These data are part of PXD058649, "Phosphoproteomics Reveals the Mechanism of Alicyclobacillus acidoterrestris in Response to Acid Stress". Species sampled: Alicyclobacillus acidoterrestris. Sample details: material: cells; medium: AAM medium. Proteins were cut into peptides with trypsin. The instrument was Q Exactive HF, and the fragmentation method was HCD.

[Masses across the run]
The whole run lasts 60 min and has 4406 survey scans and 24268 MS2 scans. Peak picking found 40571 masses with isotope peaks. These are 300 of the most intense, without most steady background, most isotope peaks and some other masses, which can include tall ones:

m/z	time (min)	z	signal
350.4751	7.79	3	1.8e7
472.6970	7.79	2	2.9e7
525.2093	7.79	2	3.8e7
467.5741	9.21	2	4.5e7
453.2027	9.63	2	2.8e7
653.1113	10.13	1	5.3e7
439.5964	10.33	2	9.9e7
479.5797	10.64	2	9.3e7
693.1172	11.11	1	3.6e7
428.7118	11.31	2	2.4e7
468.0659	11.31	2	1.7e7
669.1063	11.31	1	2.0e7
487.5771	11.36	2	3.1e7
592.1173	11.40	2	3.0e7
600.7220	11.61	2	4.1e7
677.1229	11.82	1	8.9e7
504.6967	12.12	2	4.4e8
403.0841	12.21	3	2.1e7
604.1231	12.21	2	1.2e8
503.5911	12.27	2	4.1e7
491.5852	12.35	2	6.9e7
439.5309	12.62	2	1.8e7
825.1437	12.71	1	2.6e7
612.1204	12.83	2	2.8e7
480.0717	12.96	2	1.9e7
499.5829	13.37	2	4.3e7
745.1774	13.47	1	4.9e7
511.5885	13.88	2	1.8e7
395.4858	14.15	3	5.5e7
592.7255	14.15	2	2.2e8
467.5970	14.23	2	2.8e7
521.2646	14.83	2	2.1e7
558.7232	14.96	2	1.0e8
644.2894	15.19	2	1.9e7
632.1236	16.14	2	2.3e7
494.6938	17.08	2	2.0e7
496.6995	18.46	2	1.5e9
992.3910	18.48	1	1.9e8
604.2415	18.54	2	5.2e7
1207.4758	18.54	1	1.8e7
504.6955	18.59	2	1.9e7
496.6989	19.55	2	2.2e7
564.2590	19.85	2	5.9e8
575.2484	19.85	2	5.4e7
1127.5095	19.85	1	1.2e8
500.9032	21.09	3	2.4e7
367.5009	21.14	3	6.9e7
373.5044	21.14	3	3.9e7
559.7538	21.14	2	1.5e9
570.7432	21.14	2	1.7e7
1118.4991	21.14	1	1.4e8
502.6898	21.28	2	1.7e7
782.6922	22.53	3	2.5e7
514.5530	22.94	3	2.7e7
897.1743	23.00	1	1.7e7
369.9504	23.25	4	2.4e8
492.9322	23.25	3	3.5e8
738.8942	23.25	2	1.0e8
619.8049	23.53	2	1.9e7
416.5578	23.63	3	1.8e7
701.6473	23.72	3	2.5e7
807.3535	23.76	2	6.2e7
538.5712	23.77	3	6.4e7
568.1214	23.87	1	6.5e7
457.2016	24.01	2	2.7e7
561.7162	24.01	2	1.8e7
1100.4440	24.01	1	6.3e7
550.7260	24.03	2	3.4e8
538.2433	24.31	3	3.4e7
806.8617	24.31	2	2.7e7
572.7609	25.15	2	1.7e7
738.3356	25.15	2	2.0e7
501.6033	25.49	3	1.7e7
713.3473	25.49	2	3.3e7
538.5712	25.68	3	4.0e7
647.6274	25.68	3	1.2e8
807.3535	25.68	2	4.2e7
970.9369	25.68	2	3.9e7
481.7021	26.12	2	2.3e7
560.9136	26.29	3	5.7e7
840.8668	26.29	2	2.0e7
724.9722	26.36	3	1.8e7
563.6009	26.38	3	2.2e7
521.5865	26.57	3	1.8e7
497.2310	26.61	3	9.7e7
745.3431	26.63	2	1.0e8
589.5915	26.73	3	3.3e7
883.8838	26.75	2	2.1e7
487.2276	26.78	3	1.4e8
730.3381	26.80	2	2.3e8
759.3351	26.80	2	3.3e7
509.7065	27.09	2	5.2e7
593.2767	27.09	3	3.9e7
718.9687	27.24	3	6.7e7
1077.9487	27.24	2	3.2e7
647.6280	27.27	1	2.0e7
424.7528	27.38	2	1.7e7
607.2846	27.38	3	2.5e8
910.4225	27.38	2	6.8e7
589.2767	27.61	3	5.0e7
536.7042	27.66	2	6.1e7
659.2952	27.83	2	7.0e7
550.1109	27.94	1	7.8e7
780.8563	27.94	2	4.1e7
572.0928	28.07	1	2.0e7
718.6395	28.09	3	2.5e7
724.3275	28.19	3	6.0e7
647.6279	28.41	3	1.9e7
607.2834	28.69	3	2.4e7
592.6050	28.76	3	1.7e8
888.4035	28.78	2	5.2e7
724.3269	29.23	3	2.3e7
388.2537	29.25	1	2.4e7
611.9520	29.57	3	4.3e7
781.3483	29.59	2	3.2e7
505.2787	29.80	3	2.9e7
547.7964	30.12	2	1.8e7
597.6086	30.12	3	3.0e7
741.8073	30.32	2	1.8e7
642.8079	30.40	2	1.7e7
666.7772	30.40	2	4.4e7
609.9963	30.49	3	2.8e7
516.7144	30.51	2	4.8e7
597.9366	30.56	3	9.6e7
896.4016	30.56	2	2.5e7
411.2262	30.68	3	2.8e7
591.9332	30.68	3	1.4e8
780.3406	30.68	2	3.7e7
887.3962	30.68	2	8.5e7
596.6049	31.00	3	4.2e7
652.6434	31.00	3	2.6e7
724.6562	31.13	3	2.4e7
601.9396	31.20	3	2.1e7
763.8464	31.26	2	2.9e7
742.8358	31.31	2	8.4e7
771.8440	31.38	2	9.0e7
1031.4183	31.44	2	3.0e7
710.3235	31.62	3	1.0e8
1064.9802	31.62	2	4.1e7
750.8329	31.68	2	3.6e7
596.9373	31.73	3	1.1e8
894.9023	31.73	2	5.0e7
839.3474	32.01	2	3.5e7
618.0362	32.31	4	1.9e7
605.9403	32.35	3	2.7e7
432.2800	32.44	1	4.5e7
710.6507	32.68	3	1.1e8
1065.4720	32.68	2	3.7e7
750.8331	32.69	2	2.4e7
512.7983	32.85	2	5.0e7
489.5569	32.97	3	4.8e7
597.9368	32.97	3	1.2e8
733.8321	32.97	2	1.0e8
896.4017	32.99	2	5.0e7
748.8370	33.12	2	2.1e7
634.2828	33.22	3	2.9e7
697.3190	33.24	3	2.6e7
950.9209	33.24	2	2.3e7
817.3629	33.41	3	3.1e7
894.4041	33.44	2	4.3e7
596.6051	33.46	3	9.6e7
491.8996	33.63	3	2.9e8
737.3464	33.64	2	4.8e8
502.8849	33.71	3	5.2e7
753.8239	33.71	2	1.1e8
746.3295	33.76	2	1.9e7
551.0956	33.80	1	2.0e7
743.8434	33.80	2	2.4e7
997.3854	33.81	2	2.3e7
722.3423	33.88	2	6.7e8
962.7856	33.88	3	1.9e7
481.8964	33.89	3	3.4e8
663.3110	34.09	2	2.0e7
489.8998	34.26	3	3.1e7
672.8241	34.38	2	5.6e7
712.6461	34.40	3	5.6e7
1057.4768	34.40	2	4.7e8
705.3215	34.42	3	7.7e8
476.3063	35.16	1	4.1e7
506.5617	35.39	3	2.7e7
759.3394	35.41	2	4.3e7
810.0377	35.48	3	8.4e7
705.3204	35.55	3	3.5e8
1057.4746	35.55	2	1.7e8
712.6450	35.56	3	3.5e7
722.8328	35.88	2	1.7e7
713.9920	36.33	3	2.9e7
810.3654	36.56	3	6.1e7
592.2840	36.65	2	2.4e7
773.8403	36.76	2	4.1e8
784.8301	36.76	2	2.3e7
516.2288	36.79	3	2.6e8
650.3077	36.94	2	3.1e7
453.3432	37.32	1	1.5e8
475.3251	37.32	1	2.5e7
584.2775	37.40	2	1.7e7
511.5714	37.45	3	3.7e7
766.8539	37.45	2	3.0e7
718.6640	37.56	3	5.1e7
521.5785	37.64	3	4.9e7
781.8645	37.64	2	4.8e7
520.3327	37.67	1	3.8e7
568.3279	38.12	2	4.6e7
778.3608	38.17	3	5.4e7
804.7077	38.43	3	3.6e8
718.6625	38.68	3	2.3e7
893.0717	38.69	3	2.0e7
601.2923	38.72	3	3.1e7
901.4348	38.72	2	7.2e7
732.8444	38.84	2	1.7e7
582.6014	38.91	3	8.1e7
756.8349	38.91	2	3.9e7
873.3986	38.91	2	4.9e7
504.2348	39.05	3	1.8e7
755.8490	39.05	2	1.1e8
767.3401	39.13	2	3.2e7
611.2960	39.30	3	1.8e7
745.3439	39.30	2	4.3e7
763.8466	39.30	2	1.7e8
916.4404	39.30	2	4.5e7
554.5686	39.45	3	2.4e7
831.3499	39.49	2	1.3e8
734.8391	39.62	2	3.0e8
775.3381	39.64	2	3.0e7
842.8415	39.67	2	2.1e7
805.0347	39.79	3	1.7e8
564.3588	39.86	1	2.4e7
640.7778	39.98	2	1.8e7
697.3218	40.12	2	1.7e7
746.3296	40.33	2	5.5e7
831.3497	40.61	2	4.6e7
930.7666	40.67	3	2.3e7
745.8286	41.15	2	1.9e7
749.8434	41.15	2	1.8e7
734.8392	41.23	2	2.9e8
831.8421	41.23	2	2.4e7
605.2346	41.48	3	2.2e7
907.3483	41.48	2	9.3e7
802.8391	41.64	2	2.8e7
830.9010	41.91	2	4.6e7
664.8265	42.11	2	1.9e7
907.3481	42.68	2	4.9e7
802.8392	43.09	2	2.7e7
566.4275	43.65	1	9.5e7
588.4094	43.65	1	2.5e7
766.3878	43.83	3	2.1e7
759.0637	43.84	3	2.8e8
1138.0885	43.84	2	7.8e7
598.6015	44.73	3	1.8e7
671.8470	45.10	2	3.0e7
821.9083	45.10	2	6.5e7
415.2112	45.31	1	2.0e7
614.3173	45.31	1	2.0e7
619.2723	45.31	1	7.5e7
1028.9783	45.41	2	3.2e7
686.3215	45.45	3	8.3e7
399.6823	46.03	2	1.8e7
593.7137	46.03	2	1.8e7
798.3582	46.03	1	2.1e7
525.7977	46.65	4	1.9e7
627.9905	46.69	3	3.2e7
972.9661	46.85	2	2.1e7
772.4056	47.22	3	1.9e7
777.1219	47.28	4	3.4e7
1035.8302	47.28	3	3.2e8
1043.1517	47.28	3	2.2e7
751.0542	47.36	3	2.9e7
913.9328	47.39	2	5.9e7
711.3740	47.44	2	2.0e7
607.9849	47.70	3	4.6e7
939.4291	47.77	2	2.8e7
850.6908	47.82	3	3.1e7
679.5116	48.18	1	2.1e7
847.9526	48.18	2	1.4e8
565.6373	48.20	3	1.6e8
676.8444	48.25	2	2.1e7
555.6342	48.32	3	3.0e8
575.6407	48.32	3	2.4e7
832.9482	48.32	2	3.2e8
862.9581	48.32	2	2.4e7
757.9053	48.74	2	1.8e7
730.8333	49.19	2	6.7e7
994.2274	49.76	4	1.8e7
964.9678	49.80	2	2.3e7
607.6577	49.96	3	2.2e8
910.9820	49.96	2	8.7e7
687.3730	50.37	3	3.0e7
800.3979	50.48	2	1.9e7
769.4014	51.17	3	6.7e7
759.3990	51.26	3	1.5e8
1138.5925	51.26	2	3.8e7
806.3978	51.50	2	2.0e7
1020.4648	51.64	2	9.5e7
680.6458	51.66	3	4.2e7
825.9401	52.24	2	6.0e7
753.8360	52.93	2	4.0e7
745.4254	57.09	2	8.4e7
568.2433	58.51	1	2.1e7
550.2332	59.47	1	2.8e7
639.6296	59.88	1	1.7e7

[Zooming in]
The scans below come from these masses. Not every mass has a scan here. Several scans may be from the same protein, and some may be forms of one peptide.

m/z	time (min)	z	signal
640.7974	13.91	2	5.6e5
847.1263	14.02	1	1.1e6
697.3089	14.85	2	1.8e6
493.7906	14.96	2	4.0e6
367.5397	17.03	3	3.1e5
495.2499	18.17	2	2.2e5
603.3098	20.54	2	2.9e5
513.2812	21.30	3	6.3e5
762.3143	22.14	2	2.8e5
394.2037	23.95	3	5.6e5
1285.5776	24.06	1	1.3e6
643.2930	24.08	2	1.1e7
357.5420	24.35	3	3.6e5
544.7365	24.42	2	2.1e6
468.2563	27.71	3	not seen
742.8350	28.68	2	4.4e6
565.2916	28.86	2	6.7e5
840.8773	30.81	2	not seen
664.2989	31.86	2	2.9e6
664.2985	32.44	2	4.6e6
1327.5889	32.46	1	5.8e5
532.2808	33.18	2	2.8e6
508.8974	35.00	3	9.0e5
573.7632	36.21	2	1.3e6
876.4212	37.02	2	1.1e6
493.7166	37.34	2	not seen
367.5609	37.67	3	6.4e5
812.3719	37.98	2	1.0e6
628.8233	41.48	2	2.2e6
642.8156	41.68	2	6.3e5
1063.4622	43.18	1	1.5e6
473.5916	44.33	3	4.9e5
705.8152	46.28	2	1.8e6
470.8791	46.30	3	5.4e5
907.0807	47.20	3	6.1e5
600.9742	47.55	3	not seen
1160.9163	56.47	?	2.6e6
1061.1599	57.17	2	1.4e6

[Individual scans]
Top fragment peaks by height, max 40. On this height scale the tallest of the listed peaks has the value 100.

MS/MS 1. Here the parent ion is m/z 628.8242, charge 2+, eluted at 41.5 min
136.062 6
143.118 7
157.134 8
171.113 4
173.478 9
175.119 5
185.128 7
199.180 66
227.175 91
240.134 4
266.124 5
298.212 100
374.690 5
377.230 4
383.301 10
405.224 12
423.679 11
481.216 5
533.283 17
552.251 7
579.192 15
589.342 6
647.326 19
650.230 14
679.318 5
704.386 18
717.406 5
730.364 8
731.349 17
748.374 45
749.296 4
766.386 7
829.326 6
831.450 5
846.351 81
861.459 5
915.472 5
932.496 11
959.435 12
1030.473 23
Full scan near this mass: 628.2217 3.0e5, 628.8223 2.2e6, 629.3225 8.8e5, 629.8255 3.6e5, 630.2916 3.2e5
What each peak is: y4 = 579.192 | y5 +A = 650.230 | y6 +V = 749.296 | y7 +P = 846.351 | y7++ = 423.679 | y8 +L = 959.435 | y9 +A = 1030.473 | b2 +LL = 227.175 | b3 +A = 298.212 | y4-H3PO4 = 481.216 | y5-H3PO4 = 552.251 | y7-H3PO4 = 748.374 | y7-NH3 = 829.326 | y7-H3PO4++ = 374.690 | y8-H3PO4 = 861.459 | y9-H3PO4 = 932.496 | a2 = 199.180 | int(VA-CO) = 143.118 | int(LA-CO) = 157.134 | int(VA) = 171.113 | int(LA) = 185.128 | int(HQ) = 266.124 | int(PVAH) = 405.224 | int(PVAHQ) = 533.283 | int(PVAHQN) = 647.326
First choice: LLALPVAHQNT[Phospho] (secure)

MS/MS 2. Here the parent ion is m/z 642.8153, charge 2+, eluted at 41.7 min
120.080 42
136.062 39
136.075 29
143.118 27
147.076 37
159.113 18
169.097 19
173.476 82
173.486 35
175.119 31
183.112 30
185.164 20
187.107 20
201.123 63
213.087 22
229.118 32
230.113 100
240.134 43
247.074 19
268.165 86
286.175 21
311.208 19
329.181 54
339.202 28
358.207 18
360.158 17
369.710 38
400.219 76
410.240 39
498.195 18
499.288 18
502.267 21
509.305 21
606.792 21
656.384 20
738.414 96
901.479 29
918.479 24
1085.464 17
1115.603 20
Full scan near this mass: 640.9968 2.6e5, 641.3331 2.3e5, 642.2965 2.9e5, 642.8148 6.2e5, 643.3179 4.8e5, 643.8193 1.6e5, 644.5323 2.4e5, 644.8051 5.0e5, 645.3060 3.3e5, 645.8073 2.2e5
What each peak is: y1 +Q = 147.076 | y4 +AVT[Phospho] = 498.195 | b2 +VS = 187.107 | b3 +V = 286.175 | y2-H3PO4 = 230.113 | y3-H3PO4 = 329.181 | y4-H3PO4 = 400.219 | y5-H3PO4 = 499.288 | y8-H3PO4 = 738.414 | y9-H3PO4 = 901.479 | b2-H2O = 169.097 | b3-H2O = 268.165 | a2 = 159.113 | int(PAA) = 240.134 | int(PAAV) = 339.202 | int(PAAVA) = 410.240 | int(PAAVAV) = 509.305 | imm. Y = 136.075
First choice: VSVYPAAVAVT[Phospho]Q (secure)

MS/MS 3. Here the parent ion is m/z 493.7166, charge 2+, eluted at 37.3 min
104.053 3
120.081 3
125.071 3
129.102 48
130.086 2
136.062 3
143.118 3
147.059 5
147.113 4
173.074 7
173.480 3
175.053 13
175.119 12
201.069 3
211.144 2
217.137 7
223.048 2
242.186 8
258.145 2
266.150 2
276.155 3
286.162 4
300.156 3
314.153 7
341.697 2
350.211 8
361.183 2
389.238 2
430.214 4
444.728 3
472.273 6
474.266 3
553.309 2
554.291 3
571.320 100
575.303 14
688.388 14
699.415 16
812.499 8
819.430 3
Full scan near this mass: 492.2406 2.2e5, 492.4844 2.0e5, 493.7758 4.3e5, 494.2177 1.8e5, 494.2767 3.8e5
What each peak is: y1 +K = 147.113 | y2 +E = 276.155 | y3 +I = 389.238 | y5 +GE = 575.303 | y6 +L = 688.388 | y7 +M = 819.430 | y1-H2O = 129.102 | y1-NH3 = 130.086 | y2-H2O = 258.145 | b2-H3PO4 = 201.069 | b3-H3PO4 = 314.153 | precursor-H3PO4++ = 444.728 | imm. M = 104.053
First choice: S[Phospho]MLGEIEK (secure)

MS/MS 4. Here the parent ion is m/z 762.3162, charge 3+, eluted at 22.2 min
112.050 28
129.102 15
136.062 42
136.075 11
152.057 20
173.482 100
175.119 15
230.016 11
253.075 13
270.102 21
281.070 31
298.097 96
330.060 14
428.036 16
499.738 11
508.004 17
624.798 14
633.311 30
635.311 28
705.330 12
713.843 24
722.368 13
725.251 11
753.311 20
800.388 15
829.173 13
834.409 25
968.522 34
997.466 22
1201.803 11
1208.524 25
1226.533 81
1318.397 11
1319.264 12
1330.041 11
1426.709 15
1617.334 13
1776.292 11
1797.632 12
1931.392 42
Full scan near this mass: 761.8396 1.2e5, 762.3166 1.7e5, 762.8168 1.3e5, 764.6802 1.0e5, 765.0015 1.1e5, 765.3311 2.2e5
What each peak is: no assignments
First choice: none found

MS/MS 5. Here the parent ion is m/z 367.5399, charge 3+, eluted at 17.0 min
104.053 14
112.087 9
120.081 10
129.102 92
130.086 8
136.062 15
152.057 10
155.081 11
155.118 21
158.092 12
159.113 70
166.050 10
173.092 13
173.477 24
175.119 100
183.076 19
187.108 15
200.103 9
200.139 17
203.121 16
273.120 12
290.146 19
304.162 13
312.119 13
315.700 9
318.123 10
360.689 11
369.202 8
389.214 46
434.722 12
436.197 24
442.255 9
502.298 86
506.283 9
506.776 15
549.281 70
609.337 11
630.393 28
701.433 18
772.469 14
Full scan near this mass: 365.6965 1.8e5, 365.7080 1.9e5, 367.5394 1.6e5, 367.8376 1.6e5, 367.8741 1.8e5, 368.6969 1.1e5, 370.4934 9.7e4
What each peak is: y1 +R = 175.119 | y2 +D = 290.146 | y3 +V = 389.214 | y4 +L = 502.298 | y5 +K = 630.393 | y5++ = 315.700 | y6 +A = 701.433 | y7 +A = 772.469 | b2 +AQ = 200.103 | y1-NH3 = 158.092 | y2-NH3 = 273.120 | y8-H2O++ = 442.255 | y9-H2O++ = 506.283 | y9-NH3++ = 506.776 | b2-NH3 = 183.076 | b3-NH3 = 312.119 | int(AK) = 200.139 | imm. R-NH3 = 112.087
First choice: AQEAAKLVDR (secure)

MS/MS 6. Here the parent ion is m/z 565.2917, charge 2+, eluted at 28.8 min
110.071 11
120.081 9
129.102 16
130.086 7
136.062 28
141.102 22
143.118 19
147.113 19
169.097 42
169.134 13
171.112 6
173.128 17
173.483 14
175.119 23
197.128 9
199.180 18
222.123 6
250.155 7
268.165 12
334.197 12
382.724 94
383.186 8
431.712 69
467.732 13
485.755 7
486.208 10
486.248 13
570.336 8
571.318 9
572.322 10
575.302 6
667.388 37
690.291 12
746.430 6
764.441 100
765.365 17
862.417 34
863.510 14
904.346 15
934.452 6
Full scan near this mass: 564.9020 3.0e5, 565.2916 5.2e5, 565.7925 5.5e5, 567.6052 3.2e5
What each peak is: y1 +R = 175.119 | y7 = 765.365 | y7++ = 383.186 | y8 +P = 862.417 | y8++ = 431.712 | b2 +AP = 169.097 | b3 +V = 268.165 | y6-H3PO4 = 570.336 | y7-H3PO4 = 667.388 | y7-H3PO4++ = 334.197 | y8-H3PO4 = 764.441 | y8-H3PO4++ = 382.724 | y9-H3PO4 = 863.510 | b3-H2O = 250.155 | a2 = 141.102 | int(VA-CO) = 143.118 | int(PV-CO) = 169.134 | int(VA) = 171.112 | int(PV) = 197.128
First choice: APVPPVAS[Phospho]GVR (secure)

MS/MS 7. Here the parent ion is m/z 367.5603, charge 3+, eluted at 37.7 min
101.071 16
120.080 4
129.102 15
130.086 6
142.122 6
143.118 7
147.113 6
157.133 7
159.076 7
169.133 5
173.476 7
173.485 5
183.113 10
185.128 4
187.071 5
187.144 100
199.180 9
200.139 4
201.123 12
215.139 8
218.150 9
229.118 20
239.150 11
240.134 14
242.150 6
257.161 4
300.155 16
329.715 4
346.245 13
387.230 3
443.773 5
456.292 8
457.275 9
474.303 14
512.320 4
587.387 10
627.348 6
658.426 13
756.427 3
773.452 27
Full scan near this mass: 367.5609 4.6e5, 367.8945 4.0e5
What each peak is: y1 +K = 147.113 | y2 +A = 218.150 | y3 +K = 346.245 | y4 +Q = 474.303 | y5 +L = 587.387 | y6 +A = 658.426 | y6++ = 329.715 | y7 +D = 773.452 | y7++ = 387.230 | y8++ +L = 443.773 | b2 +TL = 215.139 | y1-H2O = 129.102 | y1-NH3 = 130.086 | y2-H2O = 200.139 | y2-NH3 = 201.123 | y4-H2O = 456.292 | y4-NH3 = 457.275 | y7-NH3 = 756.427 | a2 = 187.144 | int(AL-CO) = 157.133 | int(DA-CO) = 159.076 | int(AL) = 185.128 | int(DA) = 187.071 | int(LD) = 229.118 | int(LQ) = 242.150 | int(QK) = 257.161 | int(LDA) = 300.155 | imm. Q = 101.071
First choice: TLLDALQKAK (secure)

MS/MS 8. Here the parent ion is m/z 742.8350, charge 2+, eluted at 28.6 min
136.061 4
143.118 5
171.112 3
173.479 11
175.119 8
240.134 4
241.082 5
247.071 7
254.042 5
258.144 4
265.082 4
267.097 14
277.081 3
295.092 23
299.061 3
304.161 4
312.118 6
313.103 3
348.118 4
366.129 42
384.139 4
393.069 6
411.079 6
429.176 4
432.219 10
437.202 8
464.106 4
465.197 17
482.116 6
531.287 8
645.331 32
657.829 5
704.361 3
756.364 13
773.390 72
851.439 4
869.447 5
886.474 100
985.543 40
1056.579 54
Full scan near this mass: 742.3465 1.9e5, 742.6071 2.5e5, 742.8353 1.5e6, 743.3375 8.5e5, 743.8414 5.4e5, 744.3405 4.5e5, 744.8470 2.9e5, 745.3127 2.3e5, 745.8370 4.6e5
What each peak is: y1 +R = 175.119 | y2 +E = 304.161 | y3 +Q = 432.219 | y4 +V = 531.287 | y5 +N = 645.331 | y6 +Q = 773.390 | y7 +I = 886.474 | y8 +V = 985.543 | y9 +A = 1056.579 | y6-NH3 = 756.364 | y7-NH3 = 869.447 | int(AV-CO) = 143.118 | int(AV) = 171.112
First choice: MS[Phospho]EAVIQNVQER as its M+1 isotope (secure)

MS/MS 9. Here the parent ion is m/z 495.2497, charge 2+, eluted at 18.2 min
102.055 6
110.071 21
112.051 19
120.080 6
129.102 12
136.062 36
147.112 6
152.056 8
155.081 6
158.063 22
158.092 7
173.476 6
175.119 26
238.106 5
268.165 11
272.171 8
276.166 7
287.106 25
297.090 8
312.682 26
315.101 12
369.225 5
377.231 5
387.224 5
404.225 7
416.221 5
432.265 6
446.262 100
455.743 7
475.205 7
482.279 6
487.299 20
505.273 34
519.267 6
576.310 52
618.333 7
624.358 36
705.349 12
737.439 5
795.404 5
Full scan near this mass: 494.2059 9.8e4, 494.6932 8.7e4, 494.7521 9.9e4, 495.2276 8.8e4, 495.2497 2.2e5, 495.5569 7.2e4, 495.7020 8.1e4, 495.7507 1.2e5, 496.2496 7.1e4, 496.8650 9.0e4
What each peak is: y1 +R = 175.119 | y4 +NVV = 487.299 | y5 +H = 624.358 | y5++ = 312.682 | y6 +I = 737.439 | y6++ = 369.225 | y1-NH3 = 158.092 | b2-H3PO4 = 155.081 | b3-H3PO4 = 268.165 | b5-H3PO4 = 519.267 | b6-H3PO4 = 618.333 | precursor-H3PO4++ = 446.262 | imm. H = 110.071
First choice: T[Phospho]AIHNVVR (secure)

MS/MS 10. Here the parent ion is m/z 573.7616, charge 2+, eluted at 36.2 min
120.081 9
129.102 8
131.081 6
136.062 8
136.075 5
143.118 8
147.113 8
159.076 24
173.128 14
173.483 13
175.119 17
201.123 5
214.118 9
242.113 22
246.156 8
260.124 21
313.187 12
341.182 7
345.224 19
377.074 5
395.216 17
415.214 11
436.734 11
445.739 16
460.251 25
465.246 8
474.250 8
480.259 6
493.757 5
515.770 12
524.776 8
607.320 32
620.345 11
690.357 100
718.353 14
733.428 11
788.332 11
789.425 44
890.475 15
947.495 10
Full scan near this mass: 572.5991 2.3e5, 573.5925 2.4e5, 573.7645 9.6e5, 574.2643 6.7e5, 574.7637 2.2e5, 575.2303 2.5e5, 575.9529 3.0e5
What each peak is: y1 +R = 175.119 | y2 +A = 246.156 | y3 +V = 345.224 | y4 +D = 460.251 | y5 +F = 607.320 | y6 +T[Phospho] = 788.332 | b2 +TG = 159.076 | b3 +T = 260.124 | y6-H3PO4 = 690.357 | y7-H3PO4 = 789.425 | y7-H3PO4++ = 395.216 | y8-H3PO4 = 890.475 | y8-H3PO4++ = 445.739 | y9-H3PO4 = 947.495 | y9-H3PO4++ = 474.250 | b3-H2O = 242.113 | b4-H2O = 341.182 | a2 = 131.081 | precursor-H3PO4++ = 524.776 | int(TV-CO) = 173.128 | int(TV) = 201.123 | imm. F = 120.081
First choice: TGTVT[Phospho]FDVAR (secure)

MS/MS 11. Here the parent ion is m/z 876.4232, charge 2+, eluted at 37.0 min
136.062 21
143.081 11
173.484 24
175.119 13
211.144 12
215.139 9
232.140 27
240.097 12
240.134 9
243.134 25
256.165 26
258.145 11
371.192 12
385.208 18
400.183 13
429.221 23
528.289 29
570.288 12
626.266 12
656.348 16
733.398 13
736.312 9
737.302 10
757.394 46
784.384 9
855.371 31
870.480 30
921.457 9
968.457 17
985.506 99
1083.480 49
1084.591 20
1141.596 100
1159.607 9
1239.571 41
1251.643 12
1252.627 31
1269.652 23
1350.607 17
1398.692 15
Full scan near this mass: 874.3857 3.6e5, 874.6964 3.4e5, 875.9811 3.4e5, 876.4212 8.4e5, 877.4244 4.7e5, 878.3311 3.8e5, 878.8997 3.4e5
What each peak is: y1 +R = 175.119 | y2 +G = 232.140 | y5 +VQS[Phospho] = 626.266 | y7 +TQ = 855.371 | y8 +L = 968.457 | y9 +D = 1083.480 | y11 +GV = 1239.571 | b2 +AA = 143.081 | b3 +L = 256.165 | b4 +E = 385.208 | b6 +QG = 570.288 | b8 +VD = 784.384 | y4-H3PO4 = 429.221 | y5-H3PO4 = 528.289 | y6-H3PO4 = 656.348 | y6-H2O = 736.312 | y6-NH3 = 737.302 | y7-H3PO4 = 757.394 | y8-H3PO4 = 870.480 | y9-H3PO4 = 985.506 | y11-H3PO4 = 1141.596 | y12-H3PO4 = 1269.652 | y12-NH3 = 1350.607 | y13-H3PO4 = 1398.692 | int(LT) = 215.139 | int(LE) = 243.134 | int(LEQ) = 371.192 | int(QGVD) = 400.183
First choice: AALEQGVDLTQVQS[Phospho]GR (secure)

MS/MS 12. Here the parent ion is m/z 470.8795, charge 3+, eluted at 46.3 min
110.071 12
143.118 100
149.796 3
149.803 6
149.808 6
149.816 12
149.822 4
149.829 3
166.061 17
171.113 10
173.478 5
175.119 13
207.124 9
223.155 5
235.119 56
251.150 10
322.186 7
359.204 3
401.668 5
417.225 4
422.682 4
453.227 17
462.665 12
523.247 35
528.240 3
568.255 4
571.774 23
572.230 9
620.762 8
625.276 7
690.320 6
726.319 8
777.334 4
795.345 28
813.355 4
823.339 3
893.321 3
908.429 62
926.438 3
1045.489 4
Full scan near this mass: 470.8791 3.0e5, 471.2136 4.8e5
What each peak is: y1 +R = 175.119 | y2 +F = 322.186 | y3 +M = 453.227 | y4 +D = 568.255 | y5 +G = 625.276 | y6 +T = 726.319 | y7 +S[Phospho] = 893.321 | y9++ +HI = 572.230 | y10++ +P = 620.762 | b2 +GI = 171.113 | y7-H3PO4 = 795.345 | y8-H3PO4 = 908.429 | y9-H3PO4 = 1045.489 | y9-H3PO4++ = 523.247 | y10-H3PO4++ = 571.774 | a2 = 143.118 | int(PH-CO) = 207.124 | int(HI-CO) = 223.155 | int(PH) = 235.119 | int(HI) = 251.150 | imm. H = 110.071
First choice: GIPHIS[Phospho]TGDMFR (probable)

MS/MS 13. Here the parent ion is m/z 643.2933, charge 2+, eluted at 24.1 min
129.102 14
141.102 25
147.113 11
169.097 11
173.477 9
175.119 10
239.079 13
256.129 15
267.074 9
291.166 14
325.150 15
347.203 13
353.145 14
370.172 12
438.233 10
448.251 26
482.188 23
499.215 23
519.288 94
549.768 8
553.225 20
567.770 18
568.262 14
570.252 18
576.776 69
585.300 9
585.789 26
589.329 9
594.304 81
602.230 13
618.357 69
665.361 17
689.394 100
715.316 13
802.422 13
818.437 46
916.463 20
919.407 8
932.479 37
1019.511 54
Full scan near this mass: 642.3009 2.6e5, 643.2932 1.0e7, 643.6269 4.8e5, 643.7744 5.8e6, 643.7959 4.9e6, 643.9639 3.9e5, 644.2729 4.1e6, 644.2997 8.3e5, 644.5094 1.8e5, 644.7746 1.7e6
What each peak is: y1 +R = 175.119 | y3 +AT = 347.203 | y4 +T = 448.251 | y5 +A = 519.288 | y6 +V = 618.357 | y7 +A = 689.394 | y8 +E = 818.437 | y9 +N = 932.479 | y10 +S = 1019.511 | b2 +S[Phospho]V = 267.074 | b2-H3PO4 = 169.097 | b3-H3PO4 = 256.129 | b4-H3PO4 = 370.172 | b5-H3PO4 = 499.215 | b6-H3PO4 = 570.252 | a2 = 239.079 | precursor-H3PO4++ = 594.304
First choice: S[Phospho]VSNEAVATATR (secure)

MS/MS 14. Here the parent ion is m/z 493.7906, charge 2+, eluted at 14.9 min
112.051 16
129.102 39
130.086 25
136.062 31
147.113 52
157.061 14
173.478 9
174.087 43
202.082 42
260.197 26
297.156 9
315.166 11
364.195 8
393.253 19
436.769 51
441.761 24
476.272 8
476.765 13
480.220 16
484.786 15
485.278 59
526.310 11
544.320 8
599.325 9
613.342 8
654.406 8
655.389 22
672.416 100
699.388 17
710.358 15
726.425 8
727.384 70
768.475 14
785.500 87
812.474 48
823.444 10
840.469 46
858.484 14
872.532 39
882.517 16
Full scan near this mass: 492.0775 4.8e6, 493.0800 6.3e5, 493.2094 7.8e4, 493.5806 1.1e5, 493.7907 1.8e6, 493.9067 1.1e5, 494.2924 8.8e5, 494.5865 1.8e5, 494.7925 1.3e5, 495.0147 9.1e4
What each peak is: y1 +K = 147.113 | y2 +L = 260.197 | y6 = 672.416 | y7 +L = 785.500 | y7++ = 393.253 | y8 +S = 872.532 | y8++ = 436.769 | b2 +NS = 202.082 | b3 +L = 315.166 | b6 +GRA = 599.325 | b7 +Q = 727.384 | b7++ = 364.195 | b8 +L = 840.469 | y1-H2O = 129.102 | y1-NH3 = 130.086 | y6-NH3 = 655.389 | y7-NH3 = 768.475 | b3-H2O = 297.156 | b7-NH3 = 710.358 | b8-NH3 = 823.444 | a2 = 174.087 | a7 = 699.388 | a8 = 812.474 | precursor-H2O++ = 484.786 | precursor-NH3++ = 485.278
First choice: NSLGRAQLK (secure)

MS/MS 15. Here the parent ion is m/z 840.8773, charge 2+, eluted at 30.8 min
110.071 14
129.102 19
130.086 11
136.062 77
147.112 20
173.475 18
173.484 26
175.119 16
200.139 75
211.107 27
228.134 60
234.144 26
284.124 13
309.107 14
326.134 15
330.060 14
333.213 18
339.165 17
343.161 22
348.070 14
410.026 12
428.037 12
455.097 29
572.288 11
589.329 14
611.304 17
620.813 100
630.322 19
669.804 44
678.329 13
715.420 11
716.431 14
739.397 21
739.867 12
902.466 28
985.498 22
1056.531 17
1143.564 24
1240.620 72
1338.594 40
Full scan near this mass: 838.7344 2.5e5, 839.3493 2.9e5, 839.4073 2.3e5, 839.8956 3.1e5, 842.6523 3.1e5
What each peak is: y1 +K = 147.112 | y2 +S = 234.144 | y3 +V = 333.213 | y5 +YD = 611.304 | y6 +K = 739.397 | y7 +Y = 902.466 | y11 = 1338.594 | y11++ = 669.804 | b2 +NL = 228.134 | b3 +D = 343.161 | y1-H2O = 129.102 | y1-NH3 = 130.086 | y8-H3PO4 = 985.498 | y9-H3PO4 = 1056.531 | y10-H3PO4 = 1143.564 | y10-H3PO4++ = 572.288 | y11-H3PO4 = 1240.620 | y11-H3PO4++ = 620.813 | y12-H3PO4++ = 678.329 | b2-NH3 = 211.107 | b3-NH3 = 326.134 | a2 = 200.139
First choice: NLDPSAT[Phospho]YKYDVSK (probable) or NLDPS[Phospho]ATYKYDVSK (outside chance)
The site of the modification is ambiguous.

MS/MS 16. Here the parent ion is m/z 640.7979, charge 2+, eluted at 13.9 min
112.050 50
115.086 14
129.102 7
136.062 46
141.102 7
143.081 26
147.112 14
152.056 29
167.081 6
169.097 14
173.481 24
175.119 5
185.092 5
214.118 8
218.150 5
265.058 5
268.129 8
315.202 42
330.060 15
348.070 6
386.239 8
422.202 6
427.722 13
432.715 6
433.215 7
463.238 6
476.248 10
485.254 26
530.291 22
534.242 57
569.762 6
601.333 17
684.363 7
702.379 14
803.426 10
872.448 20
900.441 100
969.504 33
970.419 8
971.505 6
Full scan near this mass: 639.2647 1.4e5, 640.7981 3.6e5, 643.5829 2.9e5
What each peak is: y1 +K = 147.112 | y2 +A = 218.150 | y3 +P = 315.202 | y4 +A = 386.239 | y6 +GS = 530.291 | y7 +A = 601.333 | y8 +T = 702.379 | y9 +T = 803.426 | y10 +S[Phospho] = 970.419 | y11++ +P = 534.242 | y12++ +A = 569.762 | b2 +AA = 143.081 | b3 +A = 214.118 | y1-H2O = 129.102 | y8-H2O = 684.363 | y10-H3PO4 = 872.448 | y11-H3PO4 = 969.504 | y11-H3PO4++ = 485.254 | a2 = 115.086 | int(AP-CO) = 141.102 | int(AP) = 169.097 | int(PS[Phospho]) = 265.058
First choice: AAAPS[Phospho]TTAGSAPAK (secure)

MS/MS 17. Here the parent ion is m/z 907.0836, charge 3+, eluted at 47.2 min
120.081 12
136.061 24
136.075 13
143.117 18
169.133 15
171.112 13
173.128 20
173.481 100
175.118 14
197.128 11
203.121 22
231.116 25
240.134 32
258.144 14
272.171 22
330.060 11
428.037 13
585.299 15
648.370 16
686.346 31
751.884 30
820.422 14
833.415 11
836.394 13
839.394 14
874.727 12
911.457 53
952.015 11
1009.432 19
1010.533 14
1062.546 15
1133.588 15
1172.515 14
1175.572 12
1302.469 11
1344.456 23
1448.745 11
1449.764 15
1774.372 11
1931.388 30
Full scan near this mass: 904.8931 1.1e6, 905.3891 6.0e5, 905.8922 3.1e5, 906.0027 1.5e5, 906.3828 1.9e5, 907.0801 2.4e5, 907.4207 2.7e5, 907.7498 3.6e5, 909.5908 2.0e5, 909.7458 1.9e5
What each peak is: y1 +R = 175.118 | y2 +P = 272.171 | y5 +SPE = 585.299 | y6 +T = 686.346 | y9 +GS[Phospho]V = 1009.432 | y15++ = 839.394 | b2 +VM = 231.116 | b10 = 1172.515 | y9-H3PO4 = 911.457 | y10-H3PO4 = 1010.533 | y14-H3PO4 = 1448.745 | a2 = 203.121 | imm. Y = 136.075
First choice: VMVEYYGAQMPVNQVGS[Phospho]VTSPEPR as its M+1 isotope (probable)

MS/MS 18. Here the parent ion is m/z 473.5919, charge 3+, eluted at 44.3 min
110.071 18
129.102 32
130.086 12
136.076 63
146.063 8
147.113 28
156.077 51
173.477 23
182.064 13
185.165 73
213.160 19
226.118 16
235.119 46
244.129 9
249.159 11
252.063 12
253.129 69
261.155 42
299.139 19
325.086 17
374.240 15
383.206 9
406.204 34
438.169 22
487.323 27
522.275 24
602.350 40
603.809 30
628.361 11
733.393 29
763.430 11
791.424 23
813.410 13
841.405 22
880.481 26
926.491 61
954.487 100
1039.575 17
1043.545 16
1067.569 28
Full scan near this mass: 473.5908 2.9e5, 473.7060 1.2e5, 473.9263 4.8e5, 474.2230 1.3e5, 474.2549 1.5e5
What each peak is: y1 +H = 156.077 | y2 +P = 253.129 | y8 = 880.481 | y9 +Y = 1043.545 | y9++ = 522.275 | y10++ +Y = 603.809 | b2 +VL = 213.160 | y2-H2O = 235.119 | a2 = 185.165 | imm. H = 110.071 | imm. Y = 136.076
First choice: VLYYAVRGMLPH (probable)

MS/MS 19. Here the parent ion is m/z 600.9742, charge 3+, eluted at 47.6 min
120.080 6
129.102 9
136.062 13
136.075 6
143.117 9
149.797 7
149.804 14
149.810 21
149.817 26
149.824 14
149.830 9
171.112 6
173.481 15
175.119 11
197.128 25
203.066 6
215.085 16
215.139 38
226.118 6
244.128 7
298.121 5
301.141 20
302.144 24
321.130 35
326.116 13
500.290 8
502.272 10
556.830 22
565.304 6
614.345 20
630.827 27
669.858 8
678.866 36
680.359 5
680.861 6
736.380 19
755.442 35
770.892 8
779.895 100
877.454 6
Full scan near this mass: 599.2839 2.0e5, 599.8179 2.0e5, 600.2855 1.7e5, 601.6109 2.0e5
What each peak is: y1 +R = 175.119 | y4 +QQA = 502.272 | y8++ = 500.290 | y9++ +I = 556.830 | y10++ +D = 614.345 | y11++ +E = 678.866 | y12++ +D = 736.380 | y13++ +S = 779.895 | y11-H2O++ = 669.858 | y13-H2O++ = 770.892 | a2 = 215.139 | int(SD) = 203.066
First choice: EISDEDIERVLQQAR (secure)

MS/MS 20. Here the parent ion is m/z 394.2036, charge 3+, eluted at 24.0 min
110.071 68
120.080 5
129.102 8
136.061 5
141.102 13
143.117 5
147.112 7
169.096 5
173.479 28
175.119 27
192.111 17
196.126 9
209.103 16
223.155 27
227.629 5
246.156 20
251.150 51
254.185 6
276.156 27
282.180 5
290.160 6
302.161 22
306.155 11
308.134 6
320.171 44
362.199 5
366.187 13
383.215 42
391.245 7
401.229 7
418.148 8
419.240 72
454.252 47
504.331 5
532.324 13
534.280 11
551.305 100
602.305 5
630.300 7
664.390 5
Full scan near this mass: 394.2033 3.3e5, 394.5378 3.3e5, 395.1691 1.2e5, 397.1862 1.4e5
What each peak is: y1 +R = 175.119 | y2 +A = 246.156 | y3 +H = 383.215 | y3++ = 192.111 | y4 +A = 454.252 | y4++ = 227.629 | y5 +P = 551.305 | y5++ = 276.156 | y6 +L = 664.390 | b2 +HL = 251.150 | b3 +S[Phospho] = 418.148 | b5 +VL = 630.300 | y3-NH3 = 366.187 | y5-NH3 = 534.280 | b3-H3PO4 = 320.171 | b4-H3PO4 = 419.240 | b5-H3PO4 = 532.324 | a2 = 223.155 | a5 = 602.305 | int(PA-CO) = 141.102 | int(PA) = 169.096 | int(AH) = 209.103 | int(LPA) = 282.180 | int(PAH) = 306.155 | imm. H = 110.071
First choice: HLS[Phospho]VLPAHAR (secure)

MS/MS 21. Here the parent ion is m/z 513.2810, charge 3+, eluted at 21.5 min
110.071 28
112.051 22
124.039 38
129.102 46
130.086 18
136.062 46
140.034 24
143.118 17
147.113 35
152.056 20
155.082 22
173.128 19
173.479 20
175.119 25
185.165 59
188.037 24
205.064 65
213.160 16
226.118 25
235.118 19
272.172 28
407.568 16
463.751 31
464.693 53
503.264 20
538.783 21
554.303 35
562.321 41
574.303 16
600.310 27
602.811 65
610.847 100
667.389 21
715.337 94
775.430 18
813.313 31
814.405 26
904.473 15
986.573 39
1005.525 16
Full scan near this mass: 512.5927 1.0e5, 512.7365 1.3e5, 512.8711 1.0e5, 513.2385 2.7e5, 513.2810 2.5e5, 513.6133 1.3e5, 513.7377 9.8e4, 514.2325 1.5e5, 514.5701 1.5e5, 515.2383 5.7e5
What each peak is: y1 +K = 147.113 | y9 = 986.573 | y10++ +H = 562.321 | y11++ +P = 610.847 | y11+++ = 407.568 | y12++ +L = 667.389 | b2 +GM[Oxidation] = 205.064 | y1-H2O = 129.102 | y1-NH3 = 130.086 | imm. H = 110.071
First choice: GM[Oxidation]LPHNSLGRAQLK (probable)

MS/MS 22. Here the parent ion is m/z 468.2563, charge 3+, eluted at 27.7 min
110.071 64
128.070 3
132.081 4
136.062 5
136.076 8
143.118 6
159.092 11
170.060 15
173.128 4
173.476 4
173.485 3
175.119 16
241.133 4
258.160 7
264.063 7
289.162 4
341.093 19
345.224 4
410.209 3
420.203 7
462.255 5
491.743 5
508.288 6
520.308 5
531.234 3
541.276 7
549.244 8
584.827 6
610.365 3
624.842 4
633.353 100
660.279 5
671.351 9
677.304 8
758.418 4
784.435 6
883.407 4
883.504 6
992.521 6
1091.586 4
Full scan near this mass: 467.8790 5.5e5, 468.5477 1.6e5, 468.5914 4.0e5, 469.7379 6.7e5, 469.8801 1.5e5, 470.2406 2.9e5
What each peak is: y1 +R = 175.119 | y3 +AV = 345.224 | y4 +Y = 508.288 | y5 +Y = 671.351 | y6 +L = 784.435 | y7 +V = 883.504 | y8++ +R = 520.308 | y9++ +E = 584.827 | y10++ +P = 633.353 | y10-NH3++ = 624.842 | precursor-H2O+++ = 462.255 | int(PERVLY) = 758.418 | imm. H = 110.071 | imm. Y = 136.076
First choice: HPERVLYYAVR (secure)

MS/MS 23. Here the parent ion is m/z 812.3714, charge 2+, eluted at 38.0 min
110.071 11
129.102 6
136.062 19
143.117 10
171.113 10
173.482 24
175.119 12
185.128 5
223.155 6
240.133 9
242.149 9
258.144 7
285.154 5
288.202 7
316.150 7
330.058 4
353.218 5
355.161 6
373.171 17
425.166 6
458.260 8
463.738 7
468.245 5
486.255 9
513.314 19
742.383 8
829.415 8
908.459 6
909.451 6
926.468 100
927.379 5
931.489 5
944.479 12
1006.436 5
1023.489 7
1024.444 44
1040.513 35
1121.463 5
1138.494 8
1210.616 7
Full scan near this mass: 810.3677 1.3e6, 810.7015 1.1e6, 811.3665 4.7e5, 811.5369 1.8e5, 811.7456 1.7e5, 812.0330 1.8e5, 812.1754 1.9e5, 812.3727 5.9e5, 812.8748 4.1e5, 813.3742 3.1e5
What each peak is: y1 +R = 175.119 | y2 +I = 288.202 | y9 = 1024.444 | y10 +N = 1138.494 | b3 +SDL = 316.150 | b4 +G = 373.171 | b5 +L = 486.255 | y5-H3PO4 = 513.314 | y7-H3PO4 = 742.383 | y8-H3PO4 = 829.415 | y9-H3PO4 = 926.468 | y9-H2O = 1006.436 | y9-H3PO4++ = 463.738 | y10-H3PO4 = 1040.513 | y10-NH3 = 1121.463 | y12-H3PO4 = 1210.616 | b4-H2O = 355.161 | b5-H2O = 468.245 | a5 = 458.260 | int(LG-CO) = 143.117 | int(LG) = 171.113 | int(GLN) = 285.154
First choice: SDLGLNPSNDGS[Phospho]VIR (secure)

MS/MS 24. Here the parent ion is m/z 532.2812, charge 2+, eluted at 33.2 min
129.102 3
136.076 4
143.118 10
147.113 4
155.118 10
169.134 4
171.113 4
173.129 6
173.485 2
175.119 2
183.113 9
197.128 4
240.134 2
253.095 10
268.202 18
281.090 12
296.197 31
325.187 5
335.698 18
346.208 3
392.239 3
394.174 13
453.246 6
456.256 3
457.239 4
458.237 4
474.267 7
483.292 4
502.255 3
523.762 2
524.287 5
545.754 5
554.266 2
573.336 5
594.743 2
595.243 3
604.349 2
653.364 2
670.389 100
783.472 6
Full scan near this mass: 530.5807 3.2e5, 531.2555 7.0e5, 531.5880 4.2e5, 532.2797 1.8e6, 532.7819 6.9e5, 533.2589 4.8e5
What each peak is: y1 +K = 147.113 | y3 +QA = 346.208 | y4 +Q = 474.267 | y5 +V = 573.336 | y6 +P = 670.389 | y6++ = 335.698 | y7 +L = 783.472 | y7++ = 392.239 | b2 +S[Phospho]L = 281.090 | b3 +L = 394.174 | y1-H2O = 129.102 | y4-H2O = 456.256 | y4-NH3 = 457.239 | y6-NH3 = 653.364 | b2-H3PO4 = 183.113 | b3-H3PO4 = 296.197 | a2 = 253.095 | precursor-H3PO4++ = 483.292 | int(PV-CO) = 169.134 | int(PV) = 197.128 | int(PVQ) = 325.187 | int(PVQQ) = 453.246
First choice: S[Phospho]LLPVQQAK (secure)

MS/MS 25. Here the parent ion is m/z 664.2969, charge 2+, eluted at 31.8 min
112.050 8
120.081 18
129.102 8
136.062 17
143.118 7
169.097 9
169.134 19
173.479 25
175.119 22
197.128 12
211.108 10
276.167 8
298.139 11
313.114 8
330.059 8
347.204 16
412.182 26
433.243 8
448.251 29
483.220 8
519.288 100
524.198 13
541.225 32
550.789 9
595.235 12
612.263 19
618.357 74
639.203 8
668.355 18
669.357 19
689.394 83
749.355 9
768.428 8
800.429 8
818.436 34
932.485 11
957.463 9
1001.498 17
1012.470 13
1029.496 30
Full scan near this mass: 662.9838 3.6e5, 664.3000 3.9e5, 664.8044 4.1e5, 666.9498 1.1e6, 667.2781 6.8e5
Against scan 13, this peptide measures about 42.01 Da heavier. Recurring here: scan 13's y1, y3, y4, y5, y6, y7, y8 and y9.
What each peak is: y1 +R = 175.119 | y2 +T = 276.167 | y3 +A = 347.204 | y4 +T = 448.251 | y5 +A = 519.288 | y6 +V = 618.357 | y7 +A = 689.394 | y8 +E = 818.436 | y9 +N = 932.485 | b5 = 639.203 | y8-H2O = 800.429 | y10-H3PO4 = 1001.498 | y11-H3PO4++ = 550.789 | b2-H2O = 211.108 | b3-H3PO4 = 298.139 | b4-H3PO4 = 412.182 | b5-H3PO4 = 541.225 | b6-H3PO4 = 612.263
First choice: [Acetyl]-SVS[Phospho]NEAVATATR (secure)

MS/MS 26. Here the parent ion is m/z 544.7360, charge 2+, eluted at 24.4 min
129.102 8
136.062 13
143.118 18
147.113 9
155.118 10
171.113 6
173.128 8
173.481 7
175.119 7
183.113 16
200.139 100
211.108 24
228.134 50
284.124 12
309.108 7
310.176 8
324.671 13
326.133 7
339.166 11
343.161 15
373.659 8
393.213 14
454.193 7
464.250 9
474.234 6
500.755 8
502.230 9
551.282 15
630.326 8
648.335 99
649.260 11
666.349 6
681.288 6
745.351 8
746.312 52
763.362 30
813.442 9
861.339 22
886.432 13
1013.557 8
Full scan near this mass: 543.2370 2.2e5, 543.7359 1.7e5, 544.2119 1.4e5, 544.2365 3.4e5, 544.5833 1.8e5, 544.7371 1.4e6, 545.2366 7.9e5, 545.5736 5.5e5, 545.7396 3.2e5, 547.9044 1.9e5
Relative to scan 15, the neutral mass is about 592.28 Da lighter. Recurring here: scan 15's b2, b3 and y1. Moved by the same mass, divided by the ion's charge: scan 15's y7 to 310.176 (y2 here), y11 to 746.312 (y6 here), y11++ to 373.659 (y6++ here).
What each peak is: y1 +K = 147.113 | y2 +Y = 310.176 | y5 +SAT[Phospho] = 649.260 | y6 +P = 746.312 | y6++ = 373.659 | y7 +D = 861.339 | b2 +NL = 228.134 | b3 +D = 343.161 | y1-H2O = 129.102 | y3-H3PO4 = 393.213 | y4-H3PO4 = 464.250 | y5-H3PO4 = 551.282 | y6-H3PO4 = 648.335 | y6-H3PO4++ = 324.671 | y7-H3PO4 = 763.362 | b2-NH3 = 211.108 | b3-NH3 = 326.133 | a2 = 200.139
First choice: NLDPSAT[Phospho]YK (probable)

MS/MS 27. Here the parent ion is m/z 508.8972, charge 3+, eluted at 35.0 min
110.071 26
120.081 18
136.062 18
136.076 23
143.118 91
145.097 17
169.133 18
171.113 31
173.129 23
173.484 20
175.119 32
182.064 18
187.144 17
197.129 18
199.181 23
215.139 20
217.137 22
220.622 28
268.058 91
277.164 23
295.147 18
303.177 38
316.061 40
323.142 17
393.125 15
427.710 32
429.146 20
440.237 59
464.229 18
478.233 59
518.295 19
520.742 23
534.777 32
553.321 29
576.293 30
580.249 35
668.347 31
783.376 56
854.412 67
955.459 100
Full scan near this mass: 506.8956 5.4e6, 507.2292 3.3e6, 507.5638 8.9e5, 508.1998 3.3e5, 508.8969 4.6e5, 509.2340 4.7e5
What each peak is: y1 +R = 175.119 | y3 +GA = 303.177 | y4 +H = 440.237 | y4++ = 220.622 | y9 = 955.459 | y9++ = 478.233 | y10++ +L = 534.777 | imm. H = 110.071 | imm. F = 120.081
First choice: T[Phospho]GAFLGDLTEHGAR (favoured)

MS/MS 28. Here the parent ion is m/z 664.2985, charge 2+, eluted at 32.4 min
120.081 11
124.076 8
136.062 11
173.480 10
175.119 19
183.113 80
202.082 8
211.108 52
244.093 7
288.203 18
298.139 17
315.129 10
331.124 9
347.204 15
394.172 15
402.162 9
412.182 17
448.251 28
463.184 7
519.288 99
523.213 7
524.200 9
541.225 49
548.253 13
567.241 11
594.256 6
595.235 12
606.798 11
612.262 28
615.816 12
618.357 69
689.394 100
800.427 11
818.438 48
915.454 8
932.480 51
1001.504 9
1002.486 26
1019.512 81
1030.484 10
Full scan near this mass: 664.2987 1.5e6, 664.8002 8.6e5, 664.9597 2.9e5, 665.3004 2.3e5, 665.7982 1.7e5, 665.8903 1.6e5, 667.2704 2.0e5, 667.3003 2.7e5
The same precursor as scan 25. A modification may sit on another residue here, which would move the fragments between the two sites. The peaks in common include scan 25's y1, y3, y4, y5, y6, y7, y8 and y9.
What each peak is: y1 +R = 175.119 | y3 +AT = 347.204 | y4 +T = 448.251 | y5 +A = 519.288 | y6 +V = 618.357 | y7 +A = 689.394 | y8 +E = 818.438 | y9 +N = 932.480 | y10 +S = 1019.512 | y8-H2O = 800.427 | y9-NH3 = 915.454 | y10-H2O = 1001.504 | y10-NH3 = 1002.486 | b2-H3PO4 = 211.108 | b3-H3PO4 = 298.139 | b4-H3PO4 = 412.182 | b5-H3PO4 = 541.225 | b6-H3PO4 = 612.262 | int(SN) = 202.082 | int(NE) = 244.093 | int(NEA) = 315.129 | int(SNE) = 331.124 | int(SNEA) = 402.162
First choice: [Acetyl]-S[Phospho]VSNEAVATATR (secure)

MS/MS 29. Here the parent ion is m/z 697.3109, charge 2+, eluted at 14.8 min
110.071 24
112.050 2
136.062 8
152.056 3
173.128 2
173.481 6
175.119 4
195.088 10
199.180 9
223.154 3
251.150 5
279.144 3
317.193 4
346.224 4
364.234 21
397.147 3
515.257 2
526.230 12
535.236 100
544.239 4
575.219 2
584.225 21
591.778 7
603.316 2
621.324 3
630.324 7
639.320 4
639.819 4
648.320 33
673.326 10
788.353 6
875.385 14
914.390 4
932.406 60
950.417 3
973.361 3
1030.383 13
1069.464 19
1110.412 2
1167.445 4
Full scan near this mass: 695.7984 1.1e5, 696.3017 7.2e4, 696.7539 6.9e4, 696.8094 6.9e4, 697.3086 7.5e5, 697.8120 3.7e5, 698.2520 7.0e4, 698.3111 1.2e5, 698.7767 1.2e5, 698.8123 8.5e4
What each peak is: no assignments
First choice: no confident match

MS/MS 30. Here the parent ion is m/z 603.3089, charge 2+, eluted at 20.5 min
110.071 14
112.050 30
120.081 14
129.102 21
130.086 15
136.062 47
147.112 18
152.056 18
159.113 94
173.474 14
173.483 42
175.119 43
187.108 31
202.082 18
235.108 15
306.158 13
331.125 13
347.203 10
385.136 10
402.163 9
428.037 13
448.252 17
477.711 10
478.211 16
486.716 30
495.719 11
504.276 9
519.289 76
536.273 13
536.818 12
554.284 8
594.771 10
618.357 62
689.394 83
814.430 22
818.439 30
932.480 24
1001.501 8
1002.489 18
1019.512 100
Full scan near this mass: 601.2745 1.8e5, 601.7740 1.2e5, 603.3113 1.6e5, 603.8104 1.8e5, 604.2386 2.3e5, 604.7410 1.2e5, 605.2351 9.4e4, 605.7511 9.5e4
Relative to scan 13, the neutral mass is about 79.97 Da lighter. Shared peaks include that scan's y3, y4, y5, y6, y7, y8, y9 and y10. Moved by the same mass: scan 13's b2 to 187.108.
What each peak is: y1 +R = 175.119 | y3 +AT = 347.203 | y4 +T = 448.252 | y5 +A = 519.289 | y6 +V = 618.357 | y7 +A = 689.394 | y8 +E = 818.439 | y9 +N = 932.480 | y10 +S = 1019.512 | b2 +SV = 187.108 | y10-H2O = 1001.501 | y10-NH3 = 1002.489 | a2 = 159.113 | int(SN) = 202.082 | int(SNE) = 331.125 | int(SNEA) = 402.163
First choice: SVSNEAVATATR (secure)

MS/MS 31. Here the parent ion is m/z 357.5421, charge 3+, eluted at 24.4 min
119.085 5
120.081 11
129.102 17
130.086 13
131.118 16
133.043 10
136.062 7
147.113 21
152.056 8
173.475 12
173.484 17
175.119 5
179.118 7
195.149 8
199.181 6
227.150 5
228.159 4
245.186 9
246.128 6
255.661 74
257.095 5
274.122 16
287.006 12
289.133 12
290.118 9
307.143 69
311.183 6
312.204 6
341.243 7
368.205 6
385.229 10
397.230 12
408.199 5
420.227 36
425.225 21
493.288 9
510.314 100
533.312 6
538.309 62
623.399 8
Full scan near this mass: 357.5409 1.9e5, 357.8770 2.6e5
What each peak is: y1 +K = 147.113 | y2 +C[Carbamidomethyl] = 307.143 | y3 +L = 420.227 | y4 +I = 533.312 | b3 +GPR = 311.183 | b4 +G = 368.205 | b5 +G = 425.225 | b6 +L = 538.309 | y1-H2O = 129.102 | y1-NH3 = 130.086 | y2-H2O = 289.133 | y2-NH3 = 290.118 | b5-NH3 = 408.199 | a5 = 397.230 | a6 = 510.314 | imm. C(cam) = 133.043
First choice: GPRGGLILC[Carbamidomethyl]K (secure)

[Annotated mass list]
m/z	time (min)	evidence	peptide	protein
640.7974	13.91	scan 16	AAAPS[Phospho]TTAGSAPAK	odhB
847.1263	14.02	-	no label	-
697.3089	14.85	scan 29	no label	-
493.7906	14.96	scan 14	NSLGRAQLK	rplM
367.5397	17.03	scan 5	AQEAAKLVDR	rplA
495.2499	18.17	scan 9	T[Phospho]AIHNVVR	ftsA
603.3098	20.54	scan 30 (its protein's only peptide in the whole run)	SVSNEAVATATR	sdhB (rests on one peptide)
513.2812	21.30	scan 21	GM[Oxidation]LPHNSLGRAQLK	rplM
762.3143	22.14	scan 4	no label	-
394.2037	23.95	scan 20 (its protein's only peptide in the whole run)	HLS[Phospho]VLPAHAR	pyrB (rests on one peptide)
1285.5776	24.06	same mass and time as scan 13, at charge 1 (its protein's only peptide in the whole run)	S[Phospho]VSNEAVATATR	sdhB (rests on one peptide)
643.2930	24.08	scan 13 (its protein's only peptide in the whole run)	S[Phospho]VSNEAVATATR	sdhB (rests on one peptide)
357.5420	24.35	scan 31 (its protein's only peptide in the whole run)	GPRGGLILC[Carbamidomethyl]K	glyA (rests on one peptide)
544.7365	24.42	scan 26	NLDPSAT[Phospho]YK	ABC transporter substrate-binding protein (T0C5G8)
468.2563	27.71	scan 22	HPERVLYYAVR	rplM
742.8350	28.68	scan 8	MS[Phospho]EAVIQNVQER as its M+1 isotope	frr
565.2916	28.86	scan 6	APVPPVAS[Phospho]GVR	odhB
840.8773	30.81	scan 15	NLDPSAT[Phospho]YKYDVSK (site uncertain)	ABC transporter substrate-binding protein (T0C5G8)
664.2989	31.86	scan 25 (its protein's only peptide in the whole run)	[Acetyl]-SVS[Phospho]NEAVATATR	sdhB (rests on one peptide)
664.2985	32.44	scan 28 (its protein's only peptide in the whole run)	[Acetyl]-S[Phospho]VSNEAVATATR	sdhB (rests on one peptide)
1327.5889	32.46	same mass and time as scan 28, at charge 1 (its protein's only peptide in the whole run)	[Acetyl]-S[Phospho]VSNEAVATATR	sdhB (rests on one peptide)
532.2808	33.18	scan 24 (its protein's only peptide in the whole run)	S[Phospho]LLPVQQAK	FadR family transcriptional regulator (T0BMH2) (rests on one peptide)
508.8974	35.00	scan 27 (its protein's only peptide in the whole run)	T[Phospho]GAFLGDLTEHGAR (uncertain)	obgE, if the peptide is right (rests on one peptide)
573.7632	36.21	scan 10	TGTVT[Phospho]FDVAR	rplA
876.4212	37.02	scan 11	AALEQGVDLTQVQS[Phospho]GR	odhB
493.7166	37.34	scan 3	S[Phospho]MLGEIEK	frr
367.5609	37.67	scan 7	TLLDALQKAK	rplA
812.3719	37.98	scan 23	SDLGLNPSNDGS[Phospho]VIR	frr
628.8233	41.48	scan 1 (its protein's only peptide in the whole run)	LLALPVAHQNT[Phospho]	Acyl-CoA thioesterase (T0CKQ9) (rests on one peptide)
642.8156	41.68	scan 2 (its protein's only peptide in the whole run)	VSVYPAAVAVT[Phospho]Q	rpmA (rests on one peptide)
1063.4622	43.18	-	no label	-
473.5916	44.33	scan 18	VLYYAVRGMLPH	rplM
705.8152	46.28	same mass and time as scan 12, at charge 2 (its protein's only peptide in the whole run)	GIPHIS[Phospho]TGDMFR	adk (rests on one peptide)
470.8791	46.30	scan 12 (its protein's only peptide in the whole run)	GIPHIS[Phospho]TGDMFR	adk (rests on one peptide)
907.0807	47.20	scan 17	VMVEYYGAQMPVNQVGS[Phospho]VTSPEPR as its M+1 isotope	frr
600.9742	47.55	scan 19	EISDEDIERVLQQAR	ftsA
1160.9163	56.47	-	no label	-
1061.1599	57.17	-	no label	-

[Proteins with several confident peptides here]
- Scans 3, 8, 17 and 23: 4 peptides of Ribosome-recycling factor (frr, T0BZL1). These scans cover residues 1-12, 40-63, 73-80 and 85-99 of its 185 residues.
- Scans 5, 7 and 10: 3 peptides of Large ribosomal subunit protein uL1 (rplA, T0BPA1). These scans cover residues 8-17, 142-151 and 191-200 of its 234 residues.
- Scans 6, 11 and 16: 3 peptides of Dihydrolipoyllysine-residue succinyltransferase component of 2-oxoglutarate dehydrogenase complex (odhB, T0BM53). These scans cover residues 102-126 and 134-149 of its 412 residues.
- Scans 9 and 19: 2 peptides of Cell division protein FtsA (ftsA, T0CG95). These scans cover residues 101-115 and 164-171 of its 409 residues.
- Scans 14, 18, 21 and 22: 4 peptides of Large ribosomal subunit protein uL13 (rplM, T0D837). These scans cover residues 97-121 of its 147 residues.
- Scans 15 and 26: 2 peptides of ABC transporter substrate-binding protein (K1I37_08310, T0C5G8). These scans cover residues 386-399 of its 576 residues.